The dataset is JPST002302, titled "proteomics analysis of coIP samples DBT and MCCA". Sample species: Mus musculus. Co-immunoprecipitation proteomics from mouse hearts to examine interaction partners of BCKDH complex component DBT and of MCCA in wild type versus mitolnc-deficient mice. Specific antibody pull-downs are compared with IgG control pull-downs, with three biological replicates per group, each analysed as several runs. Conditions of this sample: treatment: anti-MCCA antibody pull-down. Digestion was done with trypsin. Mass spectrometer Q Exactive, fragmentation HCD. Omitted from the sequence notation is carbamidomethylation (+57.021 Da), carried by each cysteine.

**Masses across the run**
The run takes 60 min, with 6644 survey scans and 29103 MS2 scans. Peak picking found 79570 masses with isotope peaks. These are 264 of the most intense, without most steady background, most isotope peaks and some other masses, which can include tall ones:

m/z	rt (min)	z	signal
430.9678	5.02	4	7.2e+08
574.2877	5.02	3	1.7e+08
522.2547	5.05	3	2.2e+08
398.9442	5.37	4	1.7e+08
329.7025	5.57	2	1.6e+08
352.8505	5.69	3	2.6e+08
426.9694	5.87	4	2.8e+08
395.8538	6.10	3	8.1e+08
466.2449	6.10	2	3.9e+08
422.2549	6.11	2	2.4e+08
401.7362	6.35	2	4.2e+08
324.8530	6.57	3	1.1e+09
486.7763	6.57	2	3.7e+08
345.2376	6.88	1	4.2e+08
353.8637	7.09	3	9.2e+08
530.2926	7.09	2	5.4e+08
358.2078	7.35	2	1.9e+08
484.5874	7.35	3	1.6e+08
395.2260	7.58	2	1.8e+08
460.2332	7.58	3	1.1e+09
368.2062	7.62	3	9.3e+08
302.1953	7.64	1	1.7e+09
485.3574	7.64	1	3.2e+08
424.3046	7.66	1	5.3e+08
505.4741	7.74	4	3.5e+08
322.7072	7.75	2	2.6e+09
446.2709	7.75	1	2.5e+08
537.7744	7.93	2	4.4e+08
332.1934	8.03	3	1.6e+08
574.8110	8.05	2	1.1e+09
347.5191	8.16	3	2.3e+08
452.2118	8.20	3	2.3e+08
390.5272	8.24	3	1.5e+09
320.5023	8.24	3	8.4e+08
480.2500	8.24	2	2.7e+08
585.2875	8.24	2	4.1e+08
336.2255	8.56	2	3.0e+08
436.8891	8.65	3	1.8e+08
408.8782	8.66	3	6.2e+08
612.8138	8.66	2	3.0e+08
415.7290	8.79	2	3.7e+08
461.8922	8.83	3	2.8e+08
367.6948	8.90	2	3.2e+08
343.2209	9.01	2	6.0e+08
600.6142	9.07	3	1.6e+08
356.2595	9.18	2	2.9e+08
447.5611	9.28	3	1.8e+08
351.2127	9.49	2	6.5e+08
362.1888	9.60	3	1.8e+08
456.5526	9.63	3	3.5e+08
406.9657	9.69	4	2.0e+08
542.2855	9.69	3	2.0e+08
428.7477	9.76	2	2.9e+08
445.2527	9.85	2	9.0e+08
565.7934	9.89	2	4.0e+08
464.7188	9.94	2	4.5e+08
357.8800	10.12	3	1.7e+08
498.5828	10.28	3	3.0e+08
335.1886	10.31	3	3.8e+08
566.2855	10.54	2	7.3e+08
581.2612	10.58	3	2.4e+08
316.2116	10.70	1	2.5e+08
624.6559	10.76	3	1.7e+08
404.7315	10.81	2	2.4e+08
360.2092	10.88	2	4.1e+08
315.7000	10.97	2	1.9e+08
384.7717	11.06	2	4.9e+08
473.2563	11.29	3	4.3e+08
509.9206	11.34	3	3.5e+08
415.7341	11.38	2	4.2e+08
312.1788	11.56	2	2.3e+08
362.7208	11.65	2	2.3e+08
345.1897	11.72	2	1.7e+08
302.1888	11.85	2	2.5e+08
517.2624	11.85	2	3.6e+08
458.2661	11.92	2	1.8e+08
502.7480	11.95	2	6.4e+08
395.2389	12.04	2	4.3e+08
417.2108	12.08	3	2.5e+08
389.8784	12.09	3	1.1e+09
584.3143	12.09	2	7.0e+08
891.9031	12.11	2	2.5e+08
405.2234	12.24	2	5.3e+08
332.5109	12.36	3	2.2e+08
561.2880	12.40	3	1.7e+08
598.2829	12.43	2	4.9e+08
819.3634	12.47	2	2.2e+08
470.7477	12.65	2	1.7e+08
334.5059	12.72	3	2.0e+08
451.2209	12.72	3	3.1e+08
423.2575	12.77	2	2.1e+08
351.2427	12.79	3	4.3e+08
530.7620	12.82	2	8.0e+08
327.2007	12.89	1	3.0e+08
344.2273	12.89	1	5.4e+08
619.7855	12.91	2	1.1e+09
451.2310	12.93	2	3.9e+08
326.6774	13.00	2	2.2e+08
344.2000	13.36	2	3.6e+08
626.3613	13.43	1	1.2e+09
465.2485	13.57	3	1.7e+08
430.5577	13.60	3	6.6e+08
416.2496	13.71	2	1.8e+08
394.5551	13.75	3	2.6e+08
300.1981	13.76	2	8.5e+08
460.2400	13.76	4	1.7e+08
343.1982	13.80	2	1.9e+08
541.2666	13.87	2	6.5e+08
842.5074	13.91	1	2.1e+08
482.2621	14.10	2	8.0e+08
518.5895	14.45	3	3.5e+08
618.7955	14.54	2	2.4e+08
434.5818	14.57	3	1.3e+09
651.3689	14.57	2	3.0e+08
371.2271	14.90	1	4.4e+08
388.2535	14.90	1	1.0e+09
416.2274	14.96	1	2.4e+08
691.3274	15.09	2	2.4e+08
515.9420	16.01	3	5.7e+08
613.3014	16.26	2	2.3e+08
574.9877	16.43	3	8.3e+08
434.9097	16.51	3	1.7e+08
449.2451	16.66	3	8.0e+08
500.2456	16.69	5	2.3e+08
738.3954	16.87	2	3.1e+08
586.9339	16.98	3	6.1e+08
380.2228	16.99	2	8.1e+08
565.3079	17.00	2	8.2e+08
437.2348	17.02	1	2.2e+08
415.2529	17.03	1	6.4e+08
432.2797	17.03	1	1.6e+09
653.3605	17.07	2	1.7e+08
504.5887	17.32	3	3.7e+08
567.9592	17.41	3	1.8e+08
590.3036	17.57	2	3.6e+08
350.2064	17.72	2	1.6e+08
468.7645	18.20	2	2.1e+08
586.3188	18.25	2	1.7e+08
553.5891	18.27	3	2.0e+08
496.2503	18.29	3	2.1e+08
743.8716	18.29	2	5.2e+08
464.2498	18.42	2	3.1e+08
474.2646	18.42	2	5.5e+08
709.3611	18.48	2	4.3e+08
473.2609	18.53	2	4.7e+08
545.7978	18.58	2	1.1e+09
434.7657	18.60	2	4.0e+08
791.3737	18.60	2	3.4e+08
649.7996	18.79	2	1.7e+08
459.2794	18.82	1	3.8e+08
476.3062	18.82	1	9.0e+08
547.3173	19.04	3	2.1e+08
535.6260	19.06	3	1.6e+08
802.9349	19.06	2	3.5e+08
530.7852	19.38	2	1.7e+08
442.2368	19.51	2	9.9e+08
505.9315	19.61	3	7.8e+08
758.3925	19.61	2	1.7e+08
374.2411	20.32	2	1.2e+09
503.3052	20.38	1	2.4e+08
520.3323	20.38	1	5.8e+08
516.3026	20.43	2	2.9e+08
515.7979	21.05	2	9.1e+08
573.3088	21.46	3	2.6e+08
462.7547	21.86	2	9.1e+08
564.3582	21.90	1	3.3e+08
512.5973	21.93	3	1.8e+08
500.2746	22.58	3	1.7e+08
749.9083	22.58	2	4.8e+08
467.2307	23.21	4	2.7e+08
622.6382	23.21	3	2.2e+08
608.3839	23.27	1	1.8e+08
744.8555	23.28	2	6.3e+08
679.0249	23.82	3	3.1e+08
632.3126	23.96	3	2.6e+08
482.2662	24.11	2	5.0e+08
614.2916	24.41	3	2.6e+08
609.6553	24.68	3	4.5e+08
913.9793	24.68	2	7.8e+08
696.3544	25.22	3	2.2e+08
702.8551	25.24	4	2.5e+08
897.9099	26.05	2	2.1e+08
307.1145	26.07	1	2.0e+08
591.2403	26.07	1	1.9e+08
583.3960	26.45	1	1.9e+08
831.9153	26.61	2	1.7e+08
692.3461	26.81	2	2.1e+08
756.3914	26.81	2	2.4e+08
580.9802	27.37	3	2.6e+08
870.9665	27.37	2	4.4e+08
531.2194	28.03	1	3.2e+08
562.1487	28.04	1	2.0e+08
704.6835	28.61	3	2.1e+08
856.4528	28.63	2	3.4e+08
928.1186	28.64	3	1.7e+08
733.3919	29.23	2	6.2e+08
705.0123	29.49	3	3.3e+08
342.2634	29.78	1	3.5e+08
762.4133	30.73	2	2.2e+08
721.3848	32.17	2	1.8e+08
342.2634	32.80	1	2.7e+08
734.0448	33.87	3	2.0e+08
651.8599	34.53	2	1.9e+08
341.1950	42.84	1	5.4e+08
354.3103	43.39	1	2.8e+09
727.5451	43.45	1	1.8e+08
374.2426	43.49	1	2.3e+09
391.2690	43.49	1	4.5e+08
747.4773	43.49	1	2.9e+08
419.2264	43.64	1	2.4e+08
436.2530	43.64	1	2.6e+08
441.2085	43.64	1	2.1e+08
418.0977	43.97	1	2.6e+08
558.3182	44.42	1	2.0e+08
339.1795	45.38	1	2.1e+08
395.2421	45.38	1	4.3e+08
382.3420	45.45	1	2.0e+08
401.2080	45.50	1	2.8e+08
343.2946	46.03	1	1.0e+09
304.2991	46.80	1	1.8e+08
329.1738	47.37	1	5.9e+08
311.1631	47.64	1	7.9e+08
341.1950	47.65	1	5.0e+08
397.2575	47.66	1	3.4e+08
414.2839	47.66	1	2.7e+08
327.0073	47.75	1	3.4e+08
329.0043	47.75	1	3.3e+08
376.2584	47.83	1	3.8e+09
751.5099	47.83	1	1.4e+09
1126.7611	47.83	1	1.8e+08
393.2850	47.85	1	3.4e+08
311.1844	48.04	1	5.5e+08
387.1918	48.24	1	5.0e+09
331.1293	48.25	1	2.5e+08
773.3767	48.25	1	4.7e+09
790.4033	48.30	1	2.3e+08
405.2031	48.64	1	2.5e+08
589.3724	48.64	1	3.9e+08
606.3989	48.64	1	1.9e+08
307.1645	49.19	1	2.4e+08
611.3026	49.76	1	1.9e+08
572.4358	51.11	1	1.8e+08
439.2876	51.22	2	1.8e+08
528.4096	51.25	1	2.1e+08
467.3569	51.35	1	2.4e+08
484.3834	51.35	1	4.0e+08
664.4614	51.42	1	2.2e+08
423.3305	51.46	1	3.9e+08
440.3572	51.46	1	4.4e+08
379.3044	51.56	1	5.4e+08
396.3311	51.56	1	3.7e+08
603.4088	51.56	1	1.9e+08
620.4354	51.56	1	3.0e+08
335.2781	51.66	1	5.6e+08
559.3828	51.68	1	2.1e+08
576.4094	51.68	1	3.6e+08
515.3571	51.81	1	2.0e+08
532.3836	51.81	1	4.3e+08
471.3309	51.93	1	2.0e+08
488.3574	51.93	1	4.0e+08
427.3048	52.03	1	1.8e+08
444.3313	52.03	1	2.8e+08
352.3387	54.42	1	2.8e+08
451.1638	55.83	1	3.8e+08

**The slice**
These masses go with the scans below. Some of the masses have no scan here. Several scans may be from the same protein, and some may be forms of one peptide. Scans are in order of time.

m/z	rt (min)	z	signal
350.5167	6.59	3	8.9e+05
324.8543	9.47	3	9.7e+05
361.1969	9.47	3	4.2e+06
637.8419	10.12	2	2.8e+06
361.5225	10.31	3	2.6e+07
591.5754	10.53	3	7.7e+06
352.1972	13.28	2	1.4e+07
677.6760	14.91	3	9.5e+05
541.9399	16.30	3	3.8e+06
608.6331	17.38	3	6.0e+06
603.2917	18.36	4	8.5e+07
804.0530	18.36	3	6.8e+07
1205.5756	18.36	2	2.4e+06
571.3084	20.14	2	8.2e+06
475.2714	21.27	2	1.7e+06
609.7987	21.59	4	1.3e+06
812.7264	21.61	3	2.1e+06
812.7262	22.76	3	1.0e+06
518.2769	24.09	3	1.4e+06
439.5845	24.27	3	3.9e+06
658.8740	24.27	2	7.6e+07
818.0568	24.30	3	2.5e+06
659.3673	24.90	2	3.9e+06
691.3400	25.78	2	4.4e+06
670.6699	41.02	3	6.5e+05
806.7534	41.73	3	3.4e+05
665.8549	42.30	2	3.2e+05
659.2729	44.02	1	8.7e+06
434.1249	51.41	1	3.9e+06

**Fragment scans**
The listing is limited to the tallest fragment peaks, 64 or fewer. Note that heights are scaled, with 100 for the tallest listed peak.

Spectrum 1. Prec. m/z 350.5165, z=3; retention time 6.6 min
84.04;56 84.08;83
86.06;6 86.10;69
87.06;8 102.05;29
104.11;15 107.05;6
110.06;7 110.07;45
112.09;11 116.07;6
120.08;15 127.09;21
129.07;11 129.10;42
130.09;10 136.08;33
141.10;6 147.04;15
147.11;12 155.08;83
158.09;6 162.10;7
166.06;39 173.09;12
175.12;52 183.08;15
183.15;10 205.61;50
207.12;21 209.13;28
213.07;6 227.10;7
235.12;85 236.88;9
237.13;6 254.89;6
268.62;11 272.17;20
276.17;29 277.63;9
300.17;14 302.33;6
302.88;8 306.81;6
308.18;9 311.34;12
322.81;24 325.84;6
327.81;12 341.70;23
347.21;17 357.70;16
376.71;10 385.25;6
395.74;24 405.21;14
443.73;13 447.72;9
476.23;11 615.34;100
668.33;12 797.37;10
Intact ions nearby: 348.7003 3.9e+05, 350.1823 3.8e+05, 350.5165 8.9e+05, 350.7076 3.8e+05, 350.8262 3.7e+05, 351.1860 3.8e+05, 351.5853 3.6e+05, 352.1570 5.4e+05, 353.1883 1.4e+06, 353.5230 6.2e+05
What each peak is:
| m/z | ion |
|---|---|
| 175.12 | y1 +R |
| 276.17 | y2 +T |
| 405.21 | y3 +E |
| 615.34 | y5 +PI |
| 308.18 | y5++ |
| 376.71 | y6++ +H |
| 158.09 | y1-NH3 |
| 183.08 | b2-H2O |
| 102.05 | a1 |
| 173.09 | a2 |
| 84.04 | immonium E-H2O |
| 86.10 | immonium L/I |
| 110.07 | immonium H |
| 112.09 | immonium R-NH3 |
Potential peptides: {"EAPHPIETR": "98%"}
Source protein: Proline rich basic protein 1 (Prob1, A0A087WR45)

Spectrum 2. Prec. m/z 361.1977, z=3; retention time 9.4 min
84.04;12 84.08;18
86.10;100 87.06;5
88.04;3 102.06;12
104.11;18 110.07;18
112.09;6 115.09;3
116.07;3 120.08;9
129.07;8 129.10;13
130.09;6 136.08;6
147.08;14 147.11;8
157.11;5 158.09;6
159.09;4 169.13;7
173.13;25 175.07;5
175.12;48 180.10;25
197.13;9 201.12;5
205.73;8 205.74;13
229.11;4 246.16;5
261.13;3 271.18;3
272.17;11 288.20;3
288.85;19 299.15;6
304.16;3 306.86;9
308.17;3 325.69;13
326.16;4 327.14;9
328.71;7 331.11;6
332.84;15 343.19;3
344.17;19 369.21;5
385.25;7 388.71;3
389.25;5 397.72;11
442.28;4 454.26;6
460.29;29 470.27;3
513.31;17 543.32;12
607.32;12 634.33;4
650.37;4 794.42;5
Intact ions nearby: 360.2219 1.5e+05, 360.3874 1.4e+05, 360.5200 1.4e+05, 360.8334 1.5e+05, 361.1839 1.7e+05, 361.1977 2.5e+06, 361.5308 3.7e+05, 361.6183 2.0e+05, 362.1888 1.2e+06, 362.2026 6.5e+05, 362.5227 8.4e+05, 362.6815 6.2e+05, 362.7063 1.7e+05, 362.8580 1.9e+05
What each peak is:
| m/z | ion |
|---|---|
| 175.12 | y1 +R |
| 272.17 | y2 +P |
| 385.25 | y3 +L |
| 513.31 | y4 +Q |
| 650.37 | y5 +H |
| 325.69 | y5++ |
| 369.21 | y6++ +S |
| 794.42 | y7 +G |
| 397.72 | y7++ |
| 454.26 | y8++ +L |
| 175.07 | b2 +SS |
| 157.11 | y1-H2O |
| 158.09 | y1-NH3 |
| 388.71 | y7-H2O++ |
| 147.08 | a2 |
| 84.04 | immonium Q-NH3 |
| 86.10 | immonium L/I |
| 110.07 | immonium H |
| 112.09 | immonium R-NH3 |
Potential peptides: {"SSLGSHQLPR": "99%"}
Source protein: BAG family molecular chaperone regulator 3 (Bag3, Q9JLV1)

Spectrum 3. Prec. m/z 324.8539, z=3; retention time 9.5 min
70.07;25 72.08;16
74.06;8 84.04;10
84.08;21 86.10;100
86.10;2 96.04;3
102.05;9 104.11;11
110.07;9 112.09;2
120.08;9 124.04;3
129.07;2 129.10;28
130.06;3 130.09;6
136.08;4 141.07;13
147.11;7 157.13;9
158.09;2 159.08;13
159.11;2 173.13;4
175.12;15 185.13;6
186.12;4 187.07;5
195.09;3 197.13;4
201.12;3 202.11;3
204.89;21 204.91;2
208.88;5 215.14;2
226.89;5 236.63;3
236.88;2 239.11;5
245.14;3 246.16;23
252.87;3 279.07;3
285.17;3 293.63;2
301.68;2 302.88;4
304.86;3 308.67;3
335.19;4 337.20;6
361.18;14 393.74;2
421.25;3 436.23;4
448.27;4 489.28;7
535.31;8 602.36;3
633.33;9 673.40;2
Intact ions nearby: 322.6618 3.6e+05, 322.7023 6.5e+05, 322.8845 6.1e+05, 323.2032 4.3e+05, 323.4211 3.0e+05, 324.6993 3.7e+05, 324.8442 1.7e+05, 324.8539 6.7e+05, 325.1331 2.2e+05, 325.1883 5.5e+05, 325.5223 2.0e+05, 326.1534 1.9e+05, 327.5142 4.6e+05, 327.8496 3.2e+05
What each peak is:
| m/z | ion |
|---|---|
| 175.12 | y1 +R |
| 246.16 | y2 +A |
| 361.18 | y3 +D |
| 489.28 | y4 +K |
| 245.14 | y4++ |
| 602.36 | y5 +L |
| 301.68 | y5++ |
| 673.40 | y6 +A |
| 337.20 | y6++ |
| 393.74 | y7++ +L |
| 187.07 | b2 +GE |
| 158.09 | y1-NH3 |
| 236.63 | y4-NH3++ |
| 159.08 | a2 |
| 84.04 | immonium E-H2O |
| 84.08 | immonium K-NH3 |
| 86.10 | immonium L/I |
| 102.05 | immonium E |
| 112.09 | immonium R-NH3 |
Potential peptides: {"GELALKDAR": "99%"}
Source protein: Keratin, type II cytoskeletal 5 (KRT5, P13647, Homo sapiens) (or a close relative), a common contaminant

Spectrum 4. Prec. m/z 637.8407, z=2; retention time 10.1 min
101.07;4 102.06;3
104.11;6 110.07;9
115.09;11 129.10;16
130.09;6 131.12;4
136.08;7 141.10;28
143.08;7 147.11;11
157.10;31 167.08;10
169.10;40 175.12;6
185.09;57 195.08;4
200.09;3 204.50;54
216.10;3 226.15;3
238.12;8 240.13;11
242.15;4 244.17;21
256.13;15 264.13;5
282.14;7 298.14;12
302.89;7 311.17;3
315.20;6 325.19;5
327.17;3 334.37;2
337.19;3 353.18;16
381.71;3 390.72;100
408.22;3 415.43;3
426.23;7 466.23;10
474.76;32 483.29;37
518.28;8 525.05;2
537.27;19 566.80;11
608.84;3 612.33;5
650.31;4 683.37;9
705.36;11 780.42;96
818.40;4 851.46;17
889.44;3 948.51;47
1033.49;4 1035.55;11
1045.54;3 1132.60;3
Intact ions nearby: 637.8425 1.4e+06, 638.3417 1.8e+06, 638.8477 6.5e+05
What each peak is:
| m/z | ion |
|---|---|
| 147.11 | y1 +K |
| 244.17 | y2 +P |
| 315.20 | y3 +A |
| 483.29 | y5 +PA |
| 612.33 | y6 +E |
| 683.37 | y7 +A |
| 780.42 | y8 +P |
| 390.72 | y8++ |
| 851.46 | y9 +A |
| 426.23 | y9++ |
| 948.51 | y10 +P |
| 474.76 | y10++ |
| 1035.55 | y11 +S |
| 518.28 | y11++ |
| 1132.60 | y12 +P |
| 566.80 | y12++ |
| 143.08 | b2 +AA |
| 240.13 | b3 +P |
| 327.17 | b4 +S |
| 889.44 | b10 |
| 129.10 | y1-H2O |
| 130.09 | y1-NH3 |
| 226.15 | y2-H2O |
| 381.71 | y8-H2O++ |
| 115.09 | a2 |
| 141.10 | internal AP-CO |
| 157.10 | internal PS-CO |
| 167.08 | internal PS-H2O |
| 169.10 | internal AP |
| 185.09 | internal PS |
| 238.12 | internal APS-H2O |
| 256.13 | internal APS |
| 264.13 | internal PSP-H2O |
| 282.14 | internal PSP |
| 298.14 | internal PAE |
| 337.19 | internal PAPA |
| 353.18 | internal APSP |
| 466.23 | internal PAPAE |
| 537.27 | internal PAEPAA |
| 102.06 | immonium E |
Potential peptides: {"AAPSPAPAEPAAPK": "99%"}
Source protein: BAG family molecular chaperone regulator 3 (Bag3, Q9JLV1)

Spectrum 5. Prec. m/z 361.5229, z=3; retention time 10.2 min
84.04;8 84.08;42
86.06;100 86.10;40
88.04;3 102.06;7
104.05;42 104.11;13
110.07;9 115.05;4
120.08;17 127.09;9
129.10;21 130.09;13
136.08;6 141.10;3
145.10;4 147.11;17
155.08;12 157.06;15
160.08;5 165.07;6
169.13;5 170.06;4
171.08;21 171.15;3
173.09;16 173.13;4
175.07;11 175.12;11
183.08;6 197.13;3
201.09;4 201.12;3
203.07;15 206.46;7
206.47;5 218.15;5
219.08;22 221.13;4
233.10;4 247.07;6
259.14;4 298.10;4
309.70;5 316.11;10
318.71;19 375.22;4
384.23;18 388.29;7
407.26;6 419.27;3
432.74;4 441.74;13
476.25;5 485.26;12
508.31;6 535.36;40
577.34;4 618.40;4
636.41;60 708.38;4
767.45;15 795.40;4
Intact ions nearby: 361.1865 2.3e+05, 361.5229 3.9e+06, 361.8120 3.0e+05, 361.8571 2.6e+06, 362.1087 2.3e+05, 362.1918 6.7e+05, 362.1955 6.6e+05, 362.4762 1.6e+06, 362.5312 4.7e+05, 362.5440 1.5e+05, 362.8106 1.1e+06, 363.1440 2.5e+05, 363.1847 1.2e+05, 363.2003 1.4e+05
What each peak is: -
Potential peptides: no confident match

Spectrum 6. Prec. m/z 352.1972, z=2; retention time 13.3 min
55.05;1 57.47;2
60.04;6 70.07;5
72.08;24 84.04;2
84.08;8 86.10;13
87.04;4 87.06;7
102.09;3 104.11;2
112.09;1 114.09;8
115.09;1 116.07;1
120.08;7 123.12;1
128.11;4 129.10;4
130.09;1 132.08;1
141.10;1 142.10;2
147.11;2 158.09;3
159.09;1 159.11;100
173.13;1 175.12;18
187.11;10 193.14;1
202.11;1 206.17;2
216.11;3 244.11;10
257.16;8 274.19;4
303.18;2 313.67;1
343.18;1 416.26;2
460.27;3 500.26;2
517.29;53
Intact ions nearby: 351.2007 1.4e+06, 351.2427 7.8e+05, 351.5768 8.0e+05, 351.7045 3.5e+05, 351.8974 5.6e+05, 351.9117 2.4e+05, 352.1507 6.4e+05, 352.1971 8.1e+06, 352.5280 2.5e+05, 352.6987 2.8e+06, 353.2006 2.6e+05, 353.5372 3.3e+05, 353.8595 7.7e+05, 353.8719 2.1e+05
What each peak is: -
Potential peptides: no peptide assigned

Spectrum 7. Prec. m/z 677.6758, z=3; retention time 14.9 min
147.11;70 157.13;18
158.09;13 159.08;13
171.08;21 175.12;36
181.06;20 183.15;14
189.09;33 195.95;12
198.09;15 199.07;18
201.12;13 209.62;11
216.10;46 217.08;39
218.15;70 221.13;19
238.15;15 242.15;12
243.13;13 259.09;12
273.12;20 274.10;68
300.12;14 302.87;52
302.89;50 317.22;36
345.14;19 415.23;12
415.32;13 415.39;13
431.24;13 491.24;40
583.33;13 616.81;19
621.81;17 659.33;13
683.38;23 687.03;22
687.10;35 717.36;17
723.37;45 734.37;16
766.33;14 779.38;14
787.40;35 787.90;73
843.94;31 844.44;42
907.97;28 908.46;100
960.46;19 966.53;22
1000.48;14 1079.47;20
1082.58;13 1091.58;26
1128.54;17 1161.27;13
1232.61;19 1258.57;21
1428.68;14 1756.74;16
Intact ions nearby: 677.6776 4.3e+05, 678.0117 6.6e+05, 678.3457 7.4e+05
What each peak is:
| m/z | ion |
|---|---|
| 147.11 | y1 +K |
| 218.15 | y2 +A |
| 317.22 | y3 +V |
| 1232.61 | y12 |
| 616.81 | y12++ |
| 723.37 | y14++ +GR |
| 787.90 | y15++ +Q[+0.9840] |
| 844.44 | y16++ +I |
| 908.46 | y18++ +GA |
| 216.10 | b2 +SQ |
| 273.12 | b3 +G |
| 201.12 | y2-NH3 |
| 779.38 | y15-NH3++ |
| 198.09 | b2-H2O |
| 199.07 | b2-NH3 |
| 242.15 | internal GAI |
Potential peptides: {"SQGAIQ[+0.9840]GRPPYAASAEEVAK": "35%", "SQ[+0.9840]GAIQGRPPYAASAEEVAK": "25%"}
The peaks do not settle the modification site.
Source protein: Constitutive coactivator of PPAR-gamma-like protein 1 (FAM120A, Q6A0A9), if the peptide is right

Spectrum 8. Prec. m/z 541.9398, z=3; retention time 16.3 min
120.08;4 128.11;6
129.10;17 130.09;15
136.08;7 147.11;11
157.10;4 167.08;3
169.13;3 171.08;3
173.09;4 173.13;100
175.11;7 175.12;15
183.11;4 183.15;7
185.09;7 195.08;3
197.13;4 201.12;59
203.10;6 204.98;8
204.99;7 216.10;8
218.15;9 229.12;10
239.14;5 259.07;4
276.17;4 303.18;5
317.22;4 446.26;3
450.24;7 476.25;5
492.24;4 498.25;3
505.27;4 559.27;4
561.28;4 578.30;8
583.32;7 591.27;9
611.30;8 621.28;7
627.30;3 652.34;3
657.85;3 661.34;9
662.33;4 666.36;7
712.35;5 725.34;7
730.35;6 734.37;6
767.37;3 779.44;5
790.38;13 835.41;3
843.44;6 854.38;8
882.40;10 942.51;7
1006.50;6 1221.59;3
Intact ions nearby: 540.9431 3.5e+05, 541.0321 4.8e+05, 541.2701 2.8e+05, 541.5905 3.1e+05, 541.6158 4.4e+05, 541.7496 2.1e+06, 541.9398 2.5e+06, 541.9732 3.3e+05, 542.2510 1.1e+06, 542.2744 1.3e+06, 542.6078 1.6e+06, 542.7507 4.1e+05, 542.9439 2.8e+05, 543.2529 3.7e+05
What each peak is:
| m/z | ion |
|---|---|
| 147.11 | y1 +K |
| 218.15 | y2 +A |
| 317.22 | y3 +V |
| 446.26 | y4 +E |
| 583.32 | y5 +H |
| 730.35 | y6 +M[+15.9949] |
| 843.44 | y7 +L |
| 1006.50 | y8 +Y |
| 1221.59 | y10 +SQ |
| 611.30 | y10++ |
| 712.35 | y12++ +TT |
| 201.12 | b2 +SL |
| 129.10 | y1-H2O |
| 130.09 | y1-NH3 |
| 666.36 | y6-CH4SO |
| 779.44 | y7-CH4SO |
| 942.51 | y8-CH4SO |
| 559.27 | y9-NH3++ |
| 183.11 | b2-H2O |
| 173.13 | a2 |
| 175.11 | internal TT-CO |
| 185.09 | internal TT-H2O |
| 203.10 | internal TT |
| 216.10 | internal SQ |
| 229.12 | internal EV |
| 136.08 | immonium Y |
Potential peptides: {"SLTTSQYLM[+15.9949]HEVAK": "99%"}
Source protein: Constitutive coactivator of PPAR-gamma-like protein 1 (FAM120A, Q6A0A9)

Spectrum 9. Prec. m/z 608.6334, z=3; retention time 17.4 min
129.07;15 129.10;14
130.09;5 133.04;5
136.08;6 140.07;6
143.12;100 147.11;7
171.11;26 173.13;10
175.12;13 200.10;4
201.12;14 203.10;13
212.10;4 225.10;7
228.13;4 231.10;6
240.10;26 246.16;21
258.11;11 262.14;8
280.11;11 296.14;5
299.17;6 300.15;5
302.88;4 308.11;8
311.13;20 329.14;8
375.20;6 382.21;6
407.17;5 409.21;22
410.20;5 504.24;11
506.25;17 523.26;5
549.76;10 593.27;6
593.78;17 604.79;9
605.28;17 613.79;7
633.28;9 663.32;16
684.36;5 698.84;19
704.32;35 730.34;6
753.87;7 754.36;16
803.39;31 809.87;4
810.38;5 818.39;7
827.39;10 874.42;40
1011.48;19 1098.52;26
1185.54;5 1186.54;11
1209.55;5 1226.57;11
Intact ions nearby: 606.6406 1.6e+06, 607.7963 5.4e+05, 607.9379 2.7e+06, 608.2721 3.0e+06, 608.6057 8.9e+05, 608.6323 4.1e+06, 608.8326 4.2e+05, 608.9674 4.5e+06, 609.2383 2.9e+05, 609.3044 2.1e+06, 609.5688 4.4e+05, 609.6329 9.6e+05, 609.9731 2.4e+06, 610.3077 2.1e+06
What each peak is:
| m/z | ion |
|---|---|
| 175.12 | y1 +R |
| 246.16 | y2 +A |
| 375.20 | y3 +E |
| 504.24 | y4 +E |
| 633.28 | y5 +E |
| 704.32 | y6 +A |
| 803.39 | y7 +V |
| 874.42 | y8 +A |
| 1011.48 | y9 +H |
| 506.25 | y9++ |
| 1098.52 | y10 +S |
| 549.76 | y10++ |
| 1226.57 | y11 +Q |
| 613.79 | y11++ |
| 663.32 | y12++ +V |
| 698.84 | y13++ +A |
| 827.39 | y15++ +EQ |
| 171.11 | b2 +GI |
| 300.15 | b3 +E |
| 1209.55 | y11-NH3 |
| 604.79 | y11-H2O++ |
| 605.28 | y11-NH3++ |
| 753.87 | y14-H2O++ |
| 754.36 | y14-NH3++ |
| 818.39 | y15-H2O++ |
| 410.20 | b4-H2O |
| 143.12 | a2 |
| 200.10 | internal QA |
| 225.10 | internal SH |
| 228.13 | internal VQ |
| 240.10 | internal EQ-H2O |
| 258.11 | internal EQ |
| 296.14 | internal SHA |
| 299.17 | internal QAV |
| 311.13 | internal EQA-H2O |
| 329.14 | internal EQA |
Potential peptides: {"GIEQAVQSHAVAEEEAR": "99%"}
Source protein: MICOS complex subunit Mic60 (Immt, Q8CAQ8)

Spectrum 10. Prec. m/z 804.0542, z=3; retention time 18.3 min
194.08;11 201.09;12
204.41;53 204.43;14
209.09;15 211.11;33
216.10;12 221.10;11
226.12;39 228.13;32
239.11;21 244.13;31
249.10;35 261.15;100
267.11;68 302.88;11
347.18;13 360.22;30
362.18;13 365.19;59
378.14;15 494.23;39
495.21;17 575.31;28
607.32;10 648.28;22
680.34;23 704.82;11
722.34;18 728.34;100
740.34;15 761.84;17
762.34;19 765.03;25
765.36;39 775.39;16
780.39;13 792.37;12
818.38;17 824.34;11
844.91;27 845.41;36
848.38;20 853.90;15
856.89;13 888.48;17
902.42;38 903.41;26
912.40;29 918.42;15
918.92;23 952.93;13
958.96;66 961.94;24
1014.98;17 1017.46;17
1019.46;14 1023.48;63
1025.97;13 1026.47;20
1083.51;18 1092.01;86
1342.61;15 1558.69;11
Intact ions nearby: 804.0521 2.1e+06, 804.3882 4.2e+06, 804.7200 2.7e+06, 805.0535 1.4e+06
What each peak is:
| m/z | ion |
|---|---|
| 261.15 | y2 +NK |
| 360.22 | y3 +V |
| 575.31 | y5 +SQ |
| 775.39 | y7 +AE |
| 888.48 | y8 +I |
| 680.34 | y12++ |
| 780.39 | y14++ +AE |
| 844.91 | y15++ +E |
| 902.42 | y16++ +D |
| 958.96 | y17++ +L |
| 1023.48 | y18++ +E |
| 1092.01 | y19++ +H |
| 728.34 | y19+++ |
| 228.13 | b2 +VQ |
| 365.19 | b3 +H |
| 494.23 | b4 +E |
| 607.32 | b5 +L |
| 722.34 | b6 +D |
| 761.84 | b13++ |
| 818.38 | b14++ +I |
| 853.90 | b15++ +A |
| 918.42 | b16++ +E |
| 961.94 | b17++ +S |
| 1025.97 | b18++ +Q |
| 244.13 | y2-NH3 |
| 1014.98 | y18-NH3++ |
| 1083.51 | y19-NH3++ |
| 211.11 | b2-NH3 |
| 347.18 | b3-H2O |
| 952.93 | b17-H2O++ |
| 201.09 | internal EA |
| 216.10 | internal SQ |
| 239.11 | internal HE-CO |
| 249.10 | internal HE-H2O |
| 267.11 | internal HE |
| 762.34 | b13++ 13C |
| 845.41 | y15++ 13C |
| 918.92 | b16++ 13C |
| 1026.47 | b18++ 13C |
Potential peptides: {"VQHELDEAEERADIAESQVNK": "99%"}
Source protein: Myosin-6 (Myh6, Q02566) (or a close relative)

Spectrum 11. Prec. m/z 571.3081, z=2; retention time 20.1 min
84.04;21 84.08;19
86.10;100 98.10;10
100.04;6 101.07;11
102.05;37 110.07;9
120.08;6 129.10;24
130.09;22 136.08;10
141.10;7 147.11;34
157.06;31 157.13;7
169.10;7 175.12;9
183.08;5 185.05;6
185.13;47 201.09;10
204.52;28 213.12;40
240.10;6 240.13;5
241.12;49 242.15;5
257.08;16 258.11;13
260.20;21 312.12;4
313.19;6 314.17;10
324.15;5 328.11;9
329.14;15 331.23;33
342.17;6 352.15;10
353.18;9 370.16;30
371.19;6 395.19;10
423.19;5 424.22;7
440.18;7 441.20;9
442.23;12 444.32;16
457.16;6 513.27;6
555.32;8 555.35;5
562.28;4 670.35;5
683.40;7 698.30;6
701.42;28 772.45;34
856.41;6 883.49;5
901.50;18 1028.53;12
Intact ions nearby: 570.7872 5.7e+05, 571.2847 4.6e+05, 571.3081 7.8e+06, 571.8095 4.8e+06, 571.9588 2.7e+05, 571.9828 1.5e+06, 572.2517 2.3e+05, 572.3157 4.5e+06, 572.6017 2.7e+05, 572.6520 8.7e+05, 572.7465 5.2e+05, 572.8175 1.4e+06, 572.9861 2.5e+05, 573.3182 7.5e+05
What each peak is:
| m/z | ion |
|---|---|
| 147.11 | y1 +K |
| 260.20 | y2 +L |
| 444.32 | y4 +AL |
| 701.42 | y7 +AAD |
| 441.20 | b4 |
| 698.30 | b7 +AAD |
| 129.10 | y1-H2O |
| 130.09 | y1-NH3 |
| 683.40 | y7-H2O |
| 423.19 | b4-H2O |
| 258.11 | internal AAD |
| 329.14 | internal AADA |
| 371.19 | internal ADAL |
| 84.04 | immonium E-H2O |
| 84.08 | immonium K-NH3 |
| 86.10 | immonium L/I |
| 102.05 | immonium E |
Potential peptides: {"[+26.0157]-AVDEAADALLK": "35%"}
Source protein: MICOS complex subunit Mic60 (Immt, Q8CAQ8), if the peptide is right

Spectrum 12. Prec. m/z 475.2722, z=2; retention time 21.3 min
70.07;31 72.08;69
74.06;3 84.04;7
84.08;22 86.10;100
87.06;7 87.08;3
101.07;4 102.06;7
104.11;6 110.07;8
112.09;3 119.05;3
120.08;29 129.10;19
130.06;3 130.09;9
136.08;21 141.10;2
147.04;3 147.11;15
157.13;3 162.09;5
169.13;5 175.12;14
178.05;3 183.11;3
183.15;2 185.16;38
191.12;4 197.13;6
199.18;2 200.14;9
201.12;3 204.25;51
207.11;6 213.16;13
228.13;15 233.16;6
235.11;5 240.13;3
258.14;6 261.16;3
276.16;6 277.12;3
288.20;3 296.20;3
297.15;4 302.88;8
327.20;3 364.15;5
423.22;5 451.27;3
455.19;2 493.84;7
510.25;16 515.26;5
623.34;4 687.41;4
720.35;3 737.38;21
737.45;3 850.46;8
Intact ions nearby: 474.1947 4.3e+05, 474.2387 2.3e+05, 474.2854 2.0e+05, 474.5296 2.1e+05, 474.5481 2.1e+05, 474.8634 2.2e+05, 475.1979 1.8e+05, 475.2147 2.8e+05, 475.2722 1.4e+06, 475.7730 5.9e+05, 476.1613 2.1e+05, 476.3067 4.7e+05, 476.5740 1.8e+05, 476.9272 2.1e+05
What each peak is:
| m/z | ion |
|---|---|
| 147.11 | y1 +K |
| 276.16 | y2 +E |
| 423.22 | y3 +F |
| 510.25 | y4 +S |
| 623.34 | y5 +I |
| 737.38 | y6 +N |
| 850.46 | y7 +L |
| 213.16 | b2 +VL |
| 327.20 | b3 +N |
| 129.10 | y1-H2O |
| 130.09 | y1-NH3 |
| 258.14 | y2-H2O |
| 720.35 | y6-NH3 |
| 185.16 | a2 |
| 183.11 | internal IS-H2O |
| 200.14 | internal LN-CO |
| 201.12 | internal IS |
| 207.11 | internal SF-CO |
| 228.13 | internal LN |
| 235.11 | internal SF |
| 277.12 | internal FE |
| 364.15 | internal SFE |
| 72.08 | immonium V |
| 84.04 | immonium E-H2O |
| 84.08 | immonium K-NH3 |
| 86.10 | immonium L/I |
| 87.06 | immonium N |
| 102.06 | immonium E |
| 120.08 | immonium F |
Potential peptides: {"VLNISFEK": "99%"}
Source protein: Protein phosphatase 1 regulatory subunit 3A (Ppp1r3a, Q99MR9)

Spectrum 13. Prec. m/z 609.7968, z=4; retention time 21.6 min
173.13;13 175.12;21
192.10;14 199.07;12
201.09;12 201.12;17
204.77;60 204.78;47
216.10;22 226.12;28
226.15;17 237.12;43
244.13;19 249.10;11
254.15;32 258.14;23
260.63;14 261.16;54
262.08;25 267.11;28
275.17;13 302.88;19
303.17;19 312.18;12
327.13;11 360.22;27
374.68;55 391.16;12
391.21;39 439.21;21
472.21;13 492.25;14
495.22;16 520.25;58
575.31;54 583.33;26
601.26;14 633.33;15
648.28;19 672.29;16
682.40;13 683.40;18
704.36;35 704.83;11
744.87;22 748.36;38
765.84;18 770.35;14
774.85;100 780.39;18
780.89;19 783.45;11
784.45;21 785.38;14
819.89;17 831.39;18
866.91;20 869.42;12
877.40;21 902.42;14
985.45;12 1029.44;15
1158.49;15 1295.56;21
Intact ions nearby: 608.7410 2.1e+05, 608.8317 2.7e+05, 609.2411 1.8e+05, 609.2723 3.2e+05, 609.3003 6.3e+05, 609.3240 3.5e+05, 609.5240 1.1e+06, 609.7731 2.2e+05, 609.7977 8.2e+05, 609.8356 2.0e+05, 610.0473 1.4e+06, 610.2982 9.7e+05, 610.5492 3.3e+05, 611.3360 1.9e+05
Against scan 10, this peptide measures about 26.02 Da heavier. The peaks in common include that scan's y2, y3, y5, y14++ and y16++. Moved by the same mass: scan 10's b2 to 254.15, b3 to 391.21, b4 to 520.25, b5 to 633.33, b6 to 748.36.
What each peak is:
| m/z | ion |
|---|---|
| 261.16 | y2 +NK |
| 360.22 | y3 +V |
| 575.31 | y5 +SQ |
| 704.36 | y6 +E |
| 744.87 | y13++ |
| 780.39 | y14++ +A |
| 902.42 | y16++ +DE |
| 254.15 | b2 +[+26.0157]-VQ |
| 391.21 | b3 +H |
| 520.25 | b4 +E |
| 260.63 | b4++ |
| 633.33 | b5 +L |
| 748.36 | b6 +D |
| 374.68 | b6++ |
| 877.40 | b7 +E |
| 439.21 | b7++ |
| 774.85 | b13++ |
| 831.39 | b14++ +I |
| 866.91 | b15++ +A |
| 244.13 | y2-NH3 |
| 237.12 | b2-NH3 |
| 765.84 | b13-H2O++ |
| 226.15 | a2 |
| 492.25 | a4 |
| 201.09 | internal EA |
| 216.10 | internal SQ |
| 249.10 | internal HE-H2O |
| 267.11 | internal HE |
| 472.21 | internal ERAD |
| 495.22 | internal HELD |
| 780.89 | y14++ 13C |
Potential peptides: {"[+26.0157]-VQHELDEAEERADIAESQVNK": "85%"}
Source protein: Myosin-6 (Myh6, Q02566) (or a close relative)

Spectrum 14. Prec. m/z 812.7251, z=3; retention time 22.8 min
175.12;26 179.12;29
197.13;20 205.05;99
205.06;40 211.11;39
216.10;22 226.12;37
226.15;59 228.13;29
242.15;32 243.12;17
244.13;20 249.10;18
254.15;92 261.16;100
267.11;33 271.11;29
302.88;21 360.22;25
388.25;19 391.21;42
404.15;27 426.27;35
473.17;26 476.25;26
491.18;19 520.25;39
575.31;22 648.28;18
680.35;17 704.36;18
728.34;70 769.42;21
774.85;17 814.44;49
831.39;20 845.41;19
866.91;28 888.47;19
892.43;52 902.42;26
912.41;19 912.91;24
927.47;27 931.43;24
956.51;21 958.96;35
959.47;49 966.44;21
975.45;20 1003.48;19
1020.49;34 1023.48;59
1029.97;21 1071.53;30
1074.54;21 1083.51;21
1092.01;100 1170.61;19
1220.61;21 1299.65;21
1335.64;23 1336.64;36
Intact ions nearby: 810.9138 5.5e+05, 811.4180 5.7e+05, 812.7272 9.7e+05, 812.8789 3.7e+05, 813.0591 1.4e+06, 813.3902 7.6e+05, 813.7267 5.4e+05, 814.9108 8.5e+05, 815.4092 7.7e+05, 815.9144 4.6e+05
Same neutral mass as scan 13, at another charge. Recurring here: scan 13's b13++, b14++, b15++, y2, y3, y5, y6 and y16++.
What each peak is:
| m/z | ion |
|---|---|
| 261.16 | y2 +NK |
| 360.22 | y3 +V |
| 575.31 | y5 +SQ |
| 704.36 | y6 +E |
| 888.47 | y8 +IA |
| 1074.54 | y10 +AD |
| 680.35 | y12++ +ER |
| 902.42 | y16++ |
| 958.96 | y17++ +L |
| 1023.48 | y18++ +E |
| 1092.01 | y19++ +H |
| 728.34 | y19+++ |
| 254.15 | b2 +[+26.0157]-VQ |
| 391.21 | b3 +H |
| 520.25 | b4 +E |
| 774.85 | b13++ |
| 831.39 | b14++ +I |
| 866.91 | b15++ +A |
| 931.43 | b16++ +E |
| 244.13 | y2-NH3 |
| 1083.51 | y19-NH3++ |
| 966.44 | b17-NH3++ |
| 1029.97 | b18-H2O++ |
| 226.15 | a2 |
| 216.10 | internal SQ |
| 228.13 | internal QV |
| 249.10 | internal HE-H2O |
| 267.11 | internal HE |
| 959.47 | y17++ 13C |
Potential peptides: {"[+26.0157]-VQHELDEAEERADIAESQVNK": "85%"}
Source protein: Myosin-6 (Myh6, Q02566) (or a close relative)

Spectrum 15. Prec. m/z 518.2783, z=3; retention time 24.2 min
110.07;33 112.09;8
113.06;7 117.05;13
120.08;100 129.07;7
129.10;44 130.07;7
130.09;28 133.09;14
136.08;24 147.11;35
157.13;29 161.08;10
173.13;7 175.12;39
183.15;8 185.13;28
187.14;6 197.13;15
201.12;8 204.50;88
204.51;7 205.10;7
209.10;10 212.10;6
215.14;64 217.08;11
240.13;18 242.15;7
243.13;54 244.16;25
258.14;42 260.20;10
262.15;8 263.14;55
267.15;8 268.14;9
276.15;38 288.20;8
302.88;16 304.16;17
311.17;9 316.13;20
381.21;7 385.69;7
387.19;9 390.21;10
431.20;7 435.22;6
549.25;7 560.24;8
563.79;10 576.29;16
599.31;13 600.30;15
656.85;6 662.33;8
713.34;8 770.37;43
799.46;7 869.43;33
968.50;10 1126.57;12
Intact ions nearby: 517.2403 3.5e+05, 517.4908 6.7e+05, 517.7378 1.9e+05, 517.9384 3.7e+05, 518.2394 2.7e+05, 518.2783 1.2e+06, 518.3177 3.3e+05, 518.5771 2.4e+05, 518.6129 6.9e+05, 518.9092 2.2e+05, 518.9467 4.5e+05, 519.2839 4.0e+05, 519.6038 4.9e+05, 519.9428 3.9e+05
What each peak is:
| m/z | ion |
|---|---|
| 175.12 | y1 +R |
| 262.15 | y2 +S |
| 390.21 | y4 +AG |
| 576.29 | y5 +W |
| 713.34 | y6 +H |
| 770.37 | y7 +G |
| 385.69 | y7++ |
| 869.43 | y8 +V |
| 435.22 | y8++ |
| 968.50 | y9 +V |
| 1126.57 | y11 +GT |
| 563.79 | y11++ |
| 599.31 | y12++ +A |
| 243.13 | b2 +LE |
| 215.14 | a2 |
| 240.13 | internal GTV-H2O |
| 242.15 | internal IAG |
| 258.14 | internal GTV |
| 110.07 | immonium H |
| 112.09 | immonium R-NH3 |
Potential peptides: {"LEIAGTVVGHWAGSR": "99%"}
Source protein: Constitutive coactivator of PPAR-gamma-like protein 1 (FAM120A, Q6A0A9)

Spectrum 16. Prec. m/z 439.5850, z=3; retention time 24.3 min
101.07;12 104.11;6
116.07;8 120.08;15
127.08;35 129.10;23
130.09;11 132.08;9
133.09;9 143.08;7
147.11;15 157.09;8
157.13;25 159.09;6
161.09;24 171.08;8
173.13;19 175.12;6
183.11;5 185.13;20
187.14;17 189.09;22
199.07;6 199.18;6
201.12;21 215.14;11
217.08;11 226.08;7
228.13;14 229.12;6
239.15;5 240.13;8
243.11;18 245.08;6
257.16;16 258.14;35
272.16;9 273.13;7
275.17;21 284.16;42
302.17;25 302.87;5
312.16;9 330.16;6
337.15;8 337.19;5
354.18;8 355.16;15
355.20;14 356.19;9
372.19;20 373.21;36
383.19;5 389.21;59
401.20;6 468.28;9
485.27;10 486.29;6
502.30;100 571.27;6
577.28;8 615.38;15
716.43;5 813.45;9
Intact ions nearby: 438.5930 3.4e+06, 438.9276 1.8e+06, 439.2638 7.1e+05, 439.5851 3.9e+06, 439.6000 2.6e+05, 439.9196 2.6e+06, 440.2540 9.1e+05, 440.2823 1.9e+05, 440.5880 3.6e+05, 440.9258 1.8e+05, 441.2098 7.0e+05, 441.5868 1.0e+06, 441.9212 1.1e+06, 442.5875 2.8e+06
What each peak is:
| m/z | ion |
|---|---|
| 147.11 | y1 +K |
| 275.17 | y2 +Q |
| 389.21 | y3 +N |
| 502.30 | y4 +I |
| 615.38 | y5 +I |
| 716.43 | y6 +T |
| 189.09 | b2 +TS |
| 302.17 | b3 +I |
| 373.21 | b4 +A |
| 486.29 | b5 +I |
| 129.10 | y1-H2O |
| 130.09 | y1-NH3 |
| 257.16 | y2-H2O |
| 258.14 | y2-NH3 |
| 372.19 | y3-NH3 |
| 485.27 | y4-NH3 |
| 813.45 | y7-H2O |
| 171.08 | b2-H2O |
| 284.16 | b3-H2O |
| 355.20 | b4-H2O |
| 468.28 | b5-H2O |
| 161.09 | a2 |
| 157.13 | internal IA-CO |
| 173.13 | internal SI-CO |
| 183.11 | internal SI-H2O |
| 185.13 | internal IA |
| 187.14 | internal TI-CO |
| 199.07 | internal DT-H2O |
| 201.12 | internal SI |
| 215.14 | internal TI |
| 217.08 | internal DT |
| 228.13 | internal IN |
| 229.12 | internal ID |
| 243.11 | internal NQ |
| 272.16 | internal SIA |
| 312.16 | internal IDT-H2O |
| 330.16 | internal IDT |
| 356.19 | internal INQ |
| 401.20 | internal AIDT |
| 101.07 | immonium Q |
Potential peptides: {"TSIAIDTIINQK": "99%"}
Source protein: ATP synthase F(1) complex subunit alpha, mitochondrial (Atp5f1a, Q03265)

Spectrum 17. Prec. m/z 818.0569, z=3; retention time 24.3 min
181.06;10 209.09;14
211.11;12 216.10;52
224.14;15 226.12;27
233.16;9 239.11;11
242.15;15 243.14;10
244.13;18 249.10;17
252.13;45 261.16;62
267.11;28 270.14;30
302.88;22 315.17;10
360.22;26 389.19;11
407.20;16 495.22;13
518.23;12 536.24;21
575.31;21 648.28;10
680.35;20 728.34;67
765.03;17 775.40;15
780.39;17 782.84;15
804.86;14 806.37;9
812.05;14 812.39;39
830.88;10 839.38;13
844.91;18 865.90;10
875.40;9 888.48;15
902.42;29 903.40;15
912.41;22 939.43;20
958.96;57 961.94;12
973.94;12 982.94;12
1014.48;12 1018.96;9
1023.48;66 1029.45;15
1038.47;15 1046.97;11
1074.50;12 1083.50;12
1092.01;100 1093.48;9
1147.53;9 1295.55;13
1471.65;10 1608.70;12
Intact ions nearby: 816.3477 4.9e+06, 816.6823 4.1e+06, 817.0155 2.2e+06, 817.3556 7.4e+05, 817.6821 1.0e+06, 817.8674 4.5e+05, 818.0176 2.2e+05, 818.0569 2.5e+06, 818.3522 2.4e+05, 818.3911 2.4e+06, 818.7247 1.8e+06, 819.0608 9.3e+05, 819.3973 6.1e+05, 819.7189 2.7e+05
Relative to scan 10, this peptide measures about 42.01 Da heavier. Recurring here: scan 10's y12++, y14++, y15++, y16++, y17++, y18++, y19++ and y19+++. Shifted by that mass, divided by the ion's charge: scan 10's b2 to 270.14, b3 to 407.20, b4 to 536.24, b13++ to 782.84, b14++ to 839.38.
What each peak is:
| m/z | ion |
|---|---|
| 261.16 | y2 +NK |
| 360.22 | y3 +V |
| 575.31 | y5 +SQ |
| 775.40 | y7 +AE |
| 888.48 | y8 +I |
| 680.35 | y12++ |
| 780.39 | y14++ +AE |
| 844.91 | y15++ +E |
| 902.42 | y16++ +D |
| 958.96 | y17++ +L |
| 1023.48 | y18++ +E |
| 1092.01 | y19++ +H |
| 728.34 | y19+++ |
| 270.14 | b2 +[+42.0106]-VQ |
| 407.20 | b3 +H |
| 536.24 | b4 +E |
| 1093.48 | b9 |
| 782.84 | b13++ |
| 839.38 | b14++ +I |
| 939.43 | b16++ +AE |
| 982.94 | b17++ +S |
| 1046.97 | b18++ +Q |
| 243.14 | y2-H2O |
| 244.13 | y2-NH3 |
| 1014.48 | y18-H2O++ |
| 1083.50 | y19-NH3++ |
| 1147.53 | y20-NH3++ |
| 252.13 | b2-H2O |
| 389.19 | b3-H2O |
| 518.23 | b4-H2O |
| 830.88 | b14-NH3++ |
| 865.90 | b15-H2O++ |
| 973.94 | b17-H2O++ |
| 242.15 | a2 |
| 812.05 | precursor-H2O+++ |
| 812.39 | precursor-NH3+++ |
| 216.10 | internal SQ |
| 239.11 | internal HE-CO |
| 249.10 | internal HE-H2O |
| 267.11 | internal HE |
| 315.17 | internal SQV |
| 495.22 | internal HELD |
Potential peptides: {"[+42.0106]-VQHELDEAEERADIAESQVNK": "70%"}
Source protein: Myosin-6 (Myh6, Q02566) (or a close relative), if the peptide is right

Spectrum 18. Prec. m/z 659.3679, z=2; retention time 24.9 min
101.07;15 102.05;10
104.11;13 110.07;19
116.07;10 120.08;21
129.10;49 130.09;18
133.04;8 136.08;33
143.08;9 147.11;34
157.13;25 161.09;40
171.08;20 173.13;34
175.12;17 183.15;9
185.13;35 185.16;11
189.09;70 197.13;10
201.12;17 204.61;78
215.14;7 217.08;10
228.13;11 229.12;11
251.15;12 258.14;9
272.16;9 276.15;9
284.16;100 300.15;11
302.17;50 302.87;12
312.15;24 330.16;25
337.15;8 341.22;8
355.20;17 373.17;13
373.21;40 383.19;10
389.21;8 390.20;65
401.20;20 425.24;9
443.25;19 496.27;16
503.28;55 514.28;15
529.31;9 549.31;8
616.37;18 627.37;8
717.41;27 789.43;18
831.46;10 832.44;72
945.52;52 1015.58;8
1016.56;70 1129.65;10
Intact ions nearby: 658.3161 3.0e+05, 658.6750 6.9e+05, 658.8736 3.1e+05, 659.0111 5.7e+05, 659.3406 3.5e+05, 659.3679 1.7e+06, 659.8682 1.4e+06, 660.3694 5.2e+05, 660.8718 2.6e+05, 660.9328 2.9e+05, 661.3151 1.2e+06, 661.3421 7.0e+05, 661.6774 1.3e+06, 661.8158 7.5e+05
Compared with scan 16, this peptide measures about 0.99 Da heavier. The peaks in common include that scan's b2, b3, b4 and y1. Moved by the same mass: that scan's y2 to 276.15, y3 to 390.20, y4 to 503.28, y5 to 616.37, y6 to 717.41.
What each peak is:
| m/z | ion |
|---|---|
| 147.11 | y1 +K |
| 276.15 | y2 +Q[+0.9840] |
| 390.20 | y3 +N |
| 503.28 | y4 +I |
| 616.37 | y5 +I |
| 717.41 | y6 +T |
| 832.44 | y7 +D |
| 945.52 | y8 +I |
| 1016.56 | y9 +A |
| 1129.65 | y10 +I |
| 189.09 | b2 +TS |
| 302.17 | b3 +I |
| 373.21 | b4 +A |
| 129.10 | y1-H2O |
| 130.09 | y1-NH3 |
| 258.14 | y2-H2O |
| 373.17 | y3-NH3 |
| 171.08 | b2-H2O |
| 284.16 | b3-H2O |
| 355.20 | b4-H2O |
| 161.09 | a2 |
| 157.13 | internal IA-CO |
| 173.13 | internal SI-CO |
| 185.13 | internal IA |
| 197.13 | internal TI-H2O |
| 201.12 | internal SI |
| 215.14 | internal TI |
| 217.08 | internal DT |
| 228.13 | internal IN |
| 229.12 | internal ID |
| 272.16 | internal SIA |
| 300.15 | internal AID |
| 312.15 | internal IDT-H2O |
| 330.16 | internal IDT |
| 341.22 | internal IIN |
| 401.20 | internal AIDT |
| 443.25 | internal IDTI |
Potential peptides: {"TSIAIDTIINQ[+0.9840]K": "98%"}
Source protein: ATP synthase F(1) complex subunit alpha, mitochondrial (Atp5f1a, Q03265)

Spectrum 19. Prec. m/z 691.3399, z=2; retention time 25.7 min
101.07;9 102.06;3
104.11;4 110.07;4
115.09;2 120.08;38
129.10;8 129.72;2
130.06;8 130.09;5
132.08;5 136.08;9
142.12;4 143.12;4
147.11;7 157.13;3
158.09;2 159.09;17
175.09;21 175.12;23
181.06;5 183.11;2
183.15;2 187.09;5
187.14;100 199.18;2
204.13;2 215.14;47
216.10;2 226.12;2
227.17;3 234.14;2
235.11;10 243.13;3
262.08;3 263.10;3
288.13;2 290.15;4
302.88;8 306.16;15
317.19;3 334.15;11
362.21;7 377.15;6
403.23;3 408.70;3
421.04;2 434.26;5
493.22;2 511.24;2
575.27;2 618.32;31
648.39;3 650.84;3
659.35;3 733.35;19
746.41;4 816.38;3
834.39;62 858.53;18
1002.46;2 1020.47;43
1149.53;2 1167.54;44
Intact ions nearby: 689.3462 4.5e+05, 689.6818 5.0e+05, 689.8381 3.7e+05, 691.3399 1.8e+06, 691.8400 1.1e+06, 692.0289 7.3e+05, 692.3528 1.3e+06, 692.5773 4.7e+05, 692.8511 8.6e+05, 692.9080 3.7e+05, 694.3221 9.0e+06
What each peak is:
| m/z | ion |
|---|---|
| 175.12 | y1 +R |
| 290.15 | y2 +D |
| 403.23 | y3 +L |
| 618.32 | y5 +SQ |
| 733.35 | y6 +D |
| 834.39 | y7 +T |
| 1020.47 | y8 +W |
| 1167.54 | y9 +F |
| 215.14 | b2 +TI |
| 362.21 | b3 +F |
| 158.09 | y1-NH3 |
| 816.38 | y7-H2O |
| 408.70 | y7-H2O++ |
| 1002.46 | y8-H2O |
| 1149.53 | y9-H2O |
| 575.27 | y9-H2O++ |
| 187.14 | a2 |
| 216.10 | internal SQ |
| 288.13 | internal WT |
| 306.16 | internal FW-CO |
| 334.15 | internal FW |
| 101.07 | immonium Q |
| 120.08 | immonium F |
| 159.09 | immonium W |
Potential peptides: {"TIFWTDSQLDR": "99%"}
Source protein: Nidogen-1 (Nid1, P10493)

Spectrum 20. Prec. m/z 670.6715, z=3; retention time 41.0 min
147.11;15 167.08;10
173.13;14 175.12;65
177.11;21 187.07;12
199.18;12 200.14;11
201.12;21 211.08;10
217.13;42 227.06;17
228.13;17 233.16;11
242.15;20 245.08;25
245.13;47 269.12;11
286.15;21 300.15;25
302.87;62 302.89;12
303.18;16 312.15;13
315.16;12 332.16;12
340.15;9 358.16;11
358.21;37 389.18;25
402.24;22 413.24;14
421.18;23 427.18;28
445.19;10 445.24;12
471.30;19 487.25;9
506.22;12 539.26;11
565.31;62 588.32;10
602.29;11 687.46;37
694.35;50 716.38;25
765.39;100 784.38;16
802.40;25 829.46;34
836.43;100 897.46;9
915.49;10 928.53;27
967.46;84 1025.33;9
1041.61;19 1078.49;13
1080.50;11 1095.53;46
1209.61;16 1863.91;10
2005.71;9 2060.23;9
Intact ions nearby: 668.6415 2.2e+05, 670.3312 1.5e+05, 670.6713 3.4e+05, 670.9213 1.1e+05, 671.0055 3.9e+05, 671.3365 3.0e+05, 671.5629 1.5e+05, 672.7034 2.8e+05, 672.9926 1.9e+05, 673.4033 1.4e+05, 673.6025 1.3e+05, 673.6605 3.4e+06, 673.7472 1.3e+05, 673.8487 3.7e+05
What each peak is:
| m/z | ion |
|---|---|
| 175.12 | y1 +R |
| 303.18 | y2 +Q |
| 402.24 | y3 +V |
| 565.31 | y4 +Y |
| 694.35 | y5 +E |
| 765.39 | y6 +A |
| 836.43 | y7 +A |
| 967.46 | y8 +M |
| 1095.53 | y9 +Q |
| 245.08 | b2 +ED |
| 358.16 | b3 +L |
| 445.19 | b4 +S |
| 802.40 | b7 +PFI |
| 915.49 | b8 +I |
| 286.15 | y2-NH3 |
| 1078.49 | y9-NH3 |
| 539.26 | y9-H2O++ |
| 1863.91 | y16-NH3 |
| 227.06 | b2-H2O |
| 340.15 | b3-H2O |
| 427.18 | b4-H2O |
| 784.38 | b7-H2O |
| 897.46 | b8-H2O |
| 173.13 | internal LS-CO |
| 200.14 | internal VQ-CO |
| 201.12 | internal LS |
| 217.13 | internal PF-CO |
| 228.13 | internal VQ |
| 242.15 | internal IQ |
| 245.13 | internal PF |
| 332.16 | internal SPF |
| 358.21 | internal PFI |
| 445.24 | internal LSPF |
| 471.30 | internal PFII |
Potential peptides: {"EDLSPFIIQMAAEYVQR": "99%"}
Source protein: Nidogen-1 (Nid1, P10493)

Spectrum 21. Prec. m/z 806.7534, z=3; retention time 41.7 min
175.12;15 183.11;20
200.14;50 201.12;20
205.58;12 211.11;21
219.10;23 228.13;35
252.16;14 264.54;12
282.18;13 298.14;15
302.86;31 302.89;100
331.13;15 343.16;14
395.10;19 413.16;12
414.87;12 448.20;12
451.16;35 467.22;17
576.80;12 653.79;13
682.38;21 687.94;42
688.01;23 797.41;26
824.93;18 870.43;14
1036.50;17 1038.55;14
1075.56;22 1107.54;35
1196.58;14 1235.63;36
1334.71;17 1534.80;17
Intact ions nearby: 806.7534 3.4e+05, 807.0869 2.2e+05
What each peak is: -
Potential peptides: no reliable match

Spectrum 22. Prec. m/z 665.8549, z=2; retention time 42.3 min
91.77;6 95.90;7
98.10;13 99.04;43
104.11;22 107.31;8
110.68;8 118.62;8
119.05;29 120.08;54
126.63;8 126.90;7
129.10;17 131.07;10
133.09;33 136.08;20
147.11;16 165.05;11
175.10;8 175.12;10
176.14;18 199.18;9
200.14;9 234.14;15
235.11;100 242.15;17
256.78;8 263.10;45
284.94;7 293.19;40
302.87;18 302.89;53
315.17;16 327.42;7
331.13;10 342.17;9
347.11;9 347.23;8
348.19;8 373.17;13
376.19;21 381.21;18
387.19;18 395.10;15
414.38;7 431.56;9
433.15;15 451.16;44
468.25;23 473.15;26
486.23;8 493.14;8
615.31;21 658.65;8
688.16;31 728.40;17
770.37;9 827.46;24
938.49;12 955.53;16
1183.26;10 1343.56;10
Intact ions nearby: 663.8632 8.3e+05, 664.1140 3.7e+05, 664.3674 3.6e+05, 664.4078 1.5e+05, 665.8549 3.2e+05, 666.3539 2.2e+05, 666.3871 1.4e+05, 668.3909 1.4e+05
What each peak is:
| m/z | ion |
|---|---|
| 147.11 | y1 +K |
| 234.14 | y2 +S |
| 381.21 | y3 +F |
| 468.25 | y4 +S |
| 615.31 | y5 +F |
| 728.40 | y6 +I |
| 827.46 | y7 +V |
| 955.53 | y8 +Q |
| 263.10 | b2 +DF |
| 376.19 | b3 +L |
| 129.10 | y1-H2O |
| 938.49 | y8-NH3 |
| 486.23 | b4-H2O |
| 235.11 | a2 |
| 348.19 | a3 |
| 120.08 | immonium F |
Potential peptides: {"DFLQVIFSFSK": "99%"}
Source protein: Leucine-rich PPR motif-containing protein, mitochondrial (Lrpprc, Q6PB66)

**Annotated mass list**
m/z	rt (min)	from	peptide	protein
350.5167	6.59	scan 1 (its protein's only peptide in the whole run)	EAPHPIETR	Prob1 (rests on one peptide)
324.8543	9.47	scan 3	GELALKDAR	KRT5 of Homo sapiens (or a close relative), a contaminant
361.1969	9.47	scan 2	SSLGSHQLPR	Bag3
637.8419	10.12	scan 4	AAPSPAPAEPAAPK	Bag3
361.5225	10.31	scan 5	not assigned	-
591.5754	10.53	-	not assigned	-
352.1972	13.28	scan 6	not assigned	-
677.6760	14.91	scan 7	SQGAIQ[+0.9840]GRPPYAASAEEVAK (only a guess)	FAM120A, if the peptide is right
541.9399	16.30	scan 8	SLTTSQYLM[+15.9949]HEVAK	FAM120A
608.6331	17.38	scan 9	GIEQAVQSHAVAEEEAR	Immt
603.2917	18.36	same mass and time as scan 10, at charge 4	VQHELDEAEERADIAESQVNK	Myh6 (or a close relative)
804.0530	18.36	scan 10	VQHELDEAEERADIAESQVNK	Myh6 (or a close relative)
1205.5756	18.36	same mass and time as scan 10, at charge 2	VQHELDEAEERADIAESQVNK	Myh6 (or a close relative)
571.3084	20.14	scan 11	[+26.0157]-AVDEAADALLK (only a guess)	Immt, if the peptide is right
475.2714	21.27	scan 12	VLNISFEK	Ppp1r3a
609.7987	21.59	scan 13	[+26.0157]-VQHELDEAEERADIAESQVNK	Myh6 (or a close relative)
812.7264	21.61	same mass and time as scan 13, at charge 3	[+26.0157]-VQHELDEAEERADIAESQVNK	Myh6 (or a close relative)
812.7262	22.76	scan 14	[+26.0157]-VQHELDEAEERADIAESQVNK	Myh6 (or a close relative)
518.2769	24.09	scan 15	LEIAGTVVGHWAGSR	FAM120A
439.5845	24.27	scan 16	TSIAIDTIINQK	Atp5f1a
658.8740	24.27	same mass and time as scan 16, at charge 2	TSIAIDTIINQK	Atp5f1a
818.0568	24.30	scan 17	[+42.0106]-VQHELDEAEERADIAESQVNK (uncertain)	Myh6 (or a close relative), if the peptide is right
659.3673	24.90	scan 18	TSIAIDTIINQ[+0.9840]K	Atp5f1a
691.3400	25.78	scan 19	TIFWTDSQLDR	Nid1
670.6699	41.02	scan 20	EDLSPFIIQMAAEYVQR	Nid1
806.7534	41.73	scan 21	not assigned	-
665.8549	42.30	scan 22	DFLQVIFSFSK	Lrpprc
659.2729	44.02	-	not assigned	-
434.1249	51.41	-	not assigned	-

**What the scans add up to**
- Scans 2 and 4: 2 peptides of BAG family molecular chaperone regulator 3 (Bag3, Q9JLV1). These scans cover residues 200-209 and 401-414 of its 577 residues.
- Scans 8 and 15: 2 peptides of Constitutive coactivator of PPAR-gamma-like protein 1 (FAM120A, Q6A0A9). These scans cover residues 211-224 and 945-959 of its 1112 residues. Scan 7 may belong here too.
- Scans 19 and 20: 2 peptides of Nidogen-1 (Nid1, P10493). These scans cover residues 124-140 and 1032-1042 of its 1245 residues.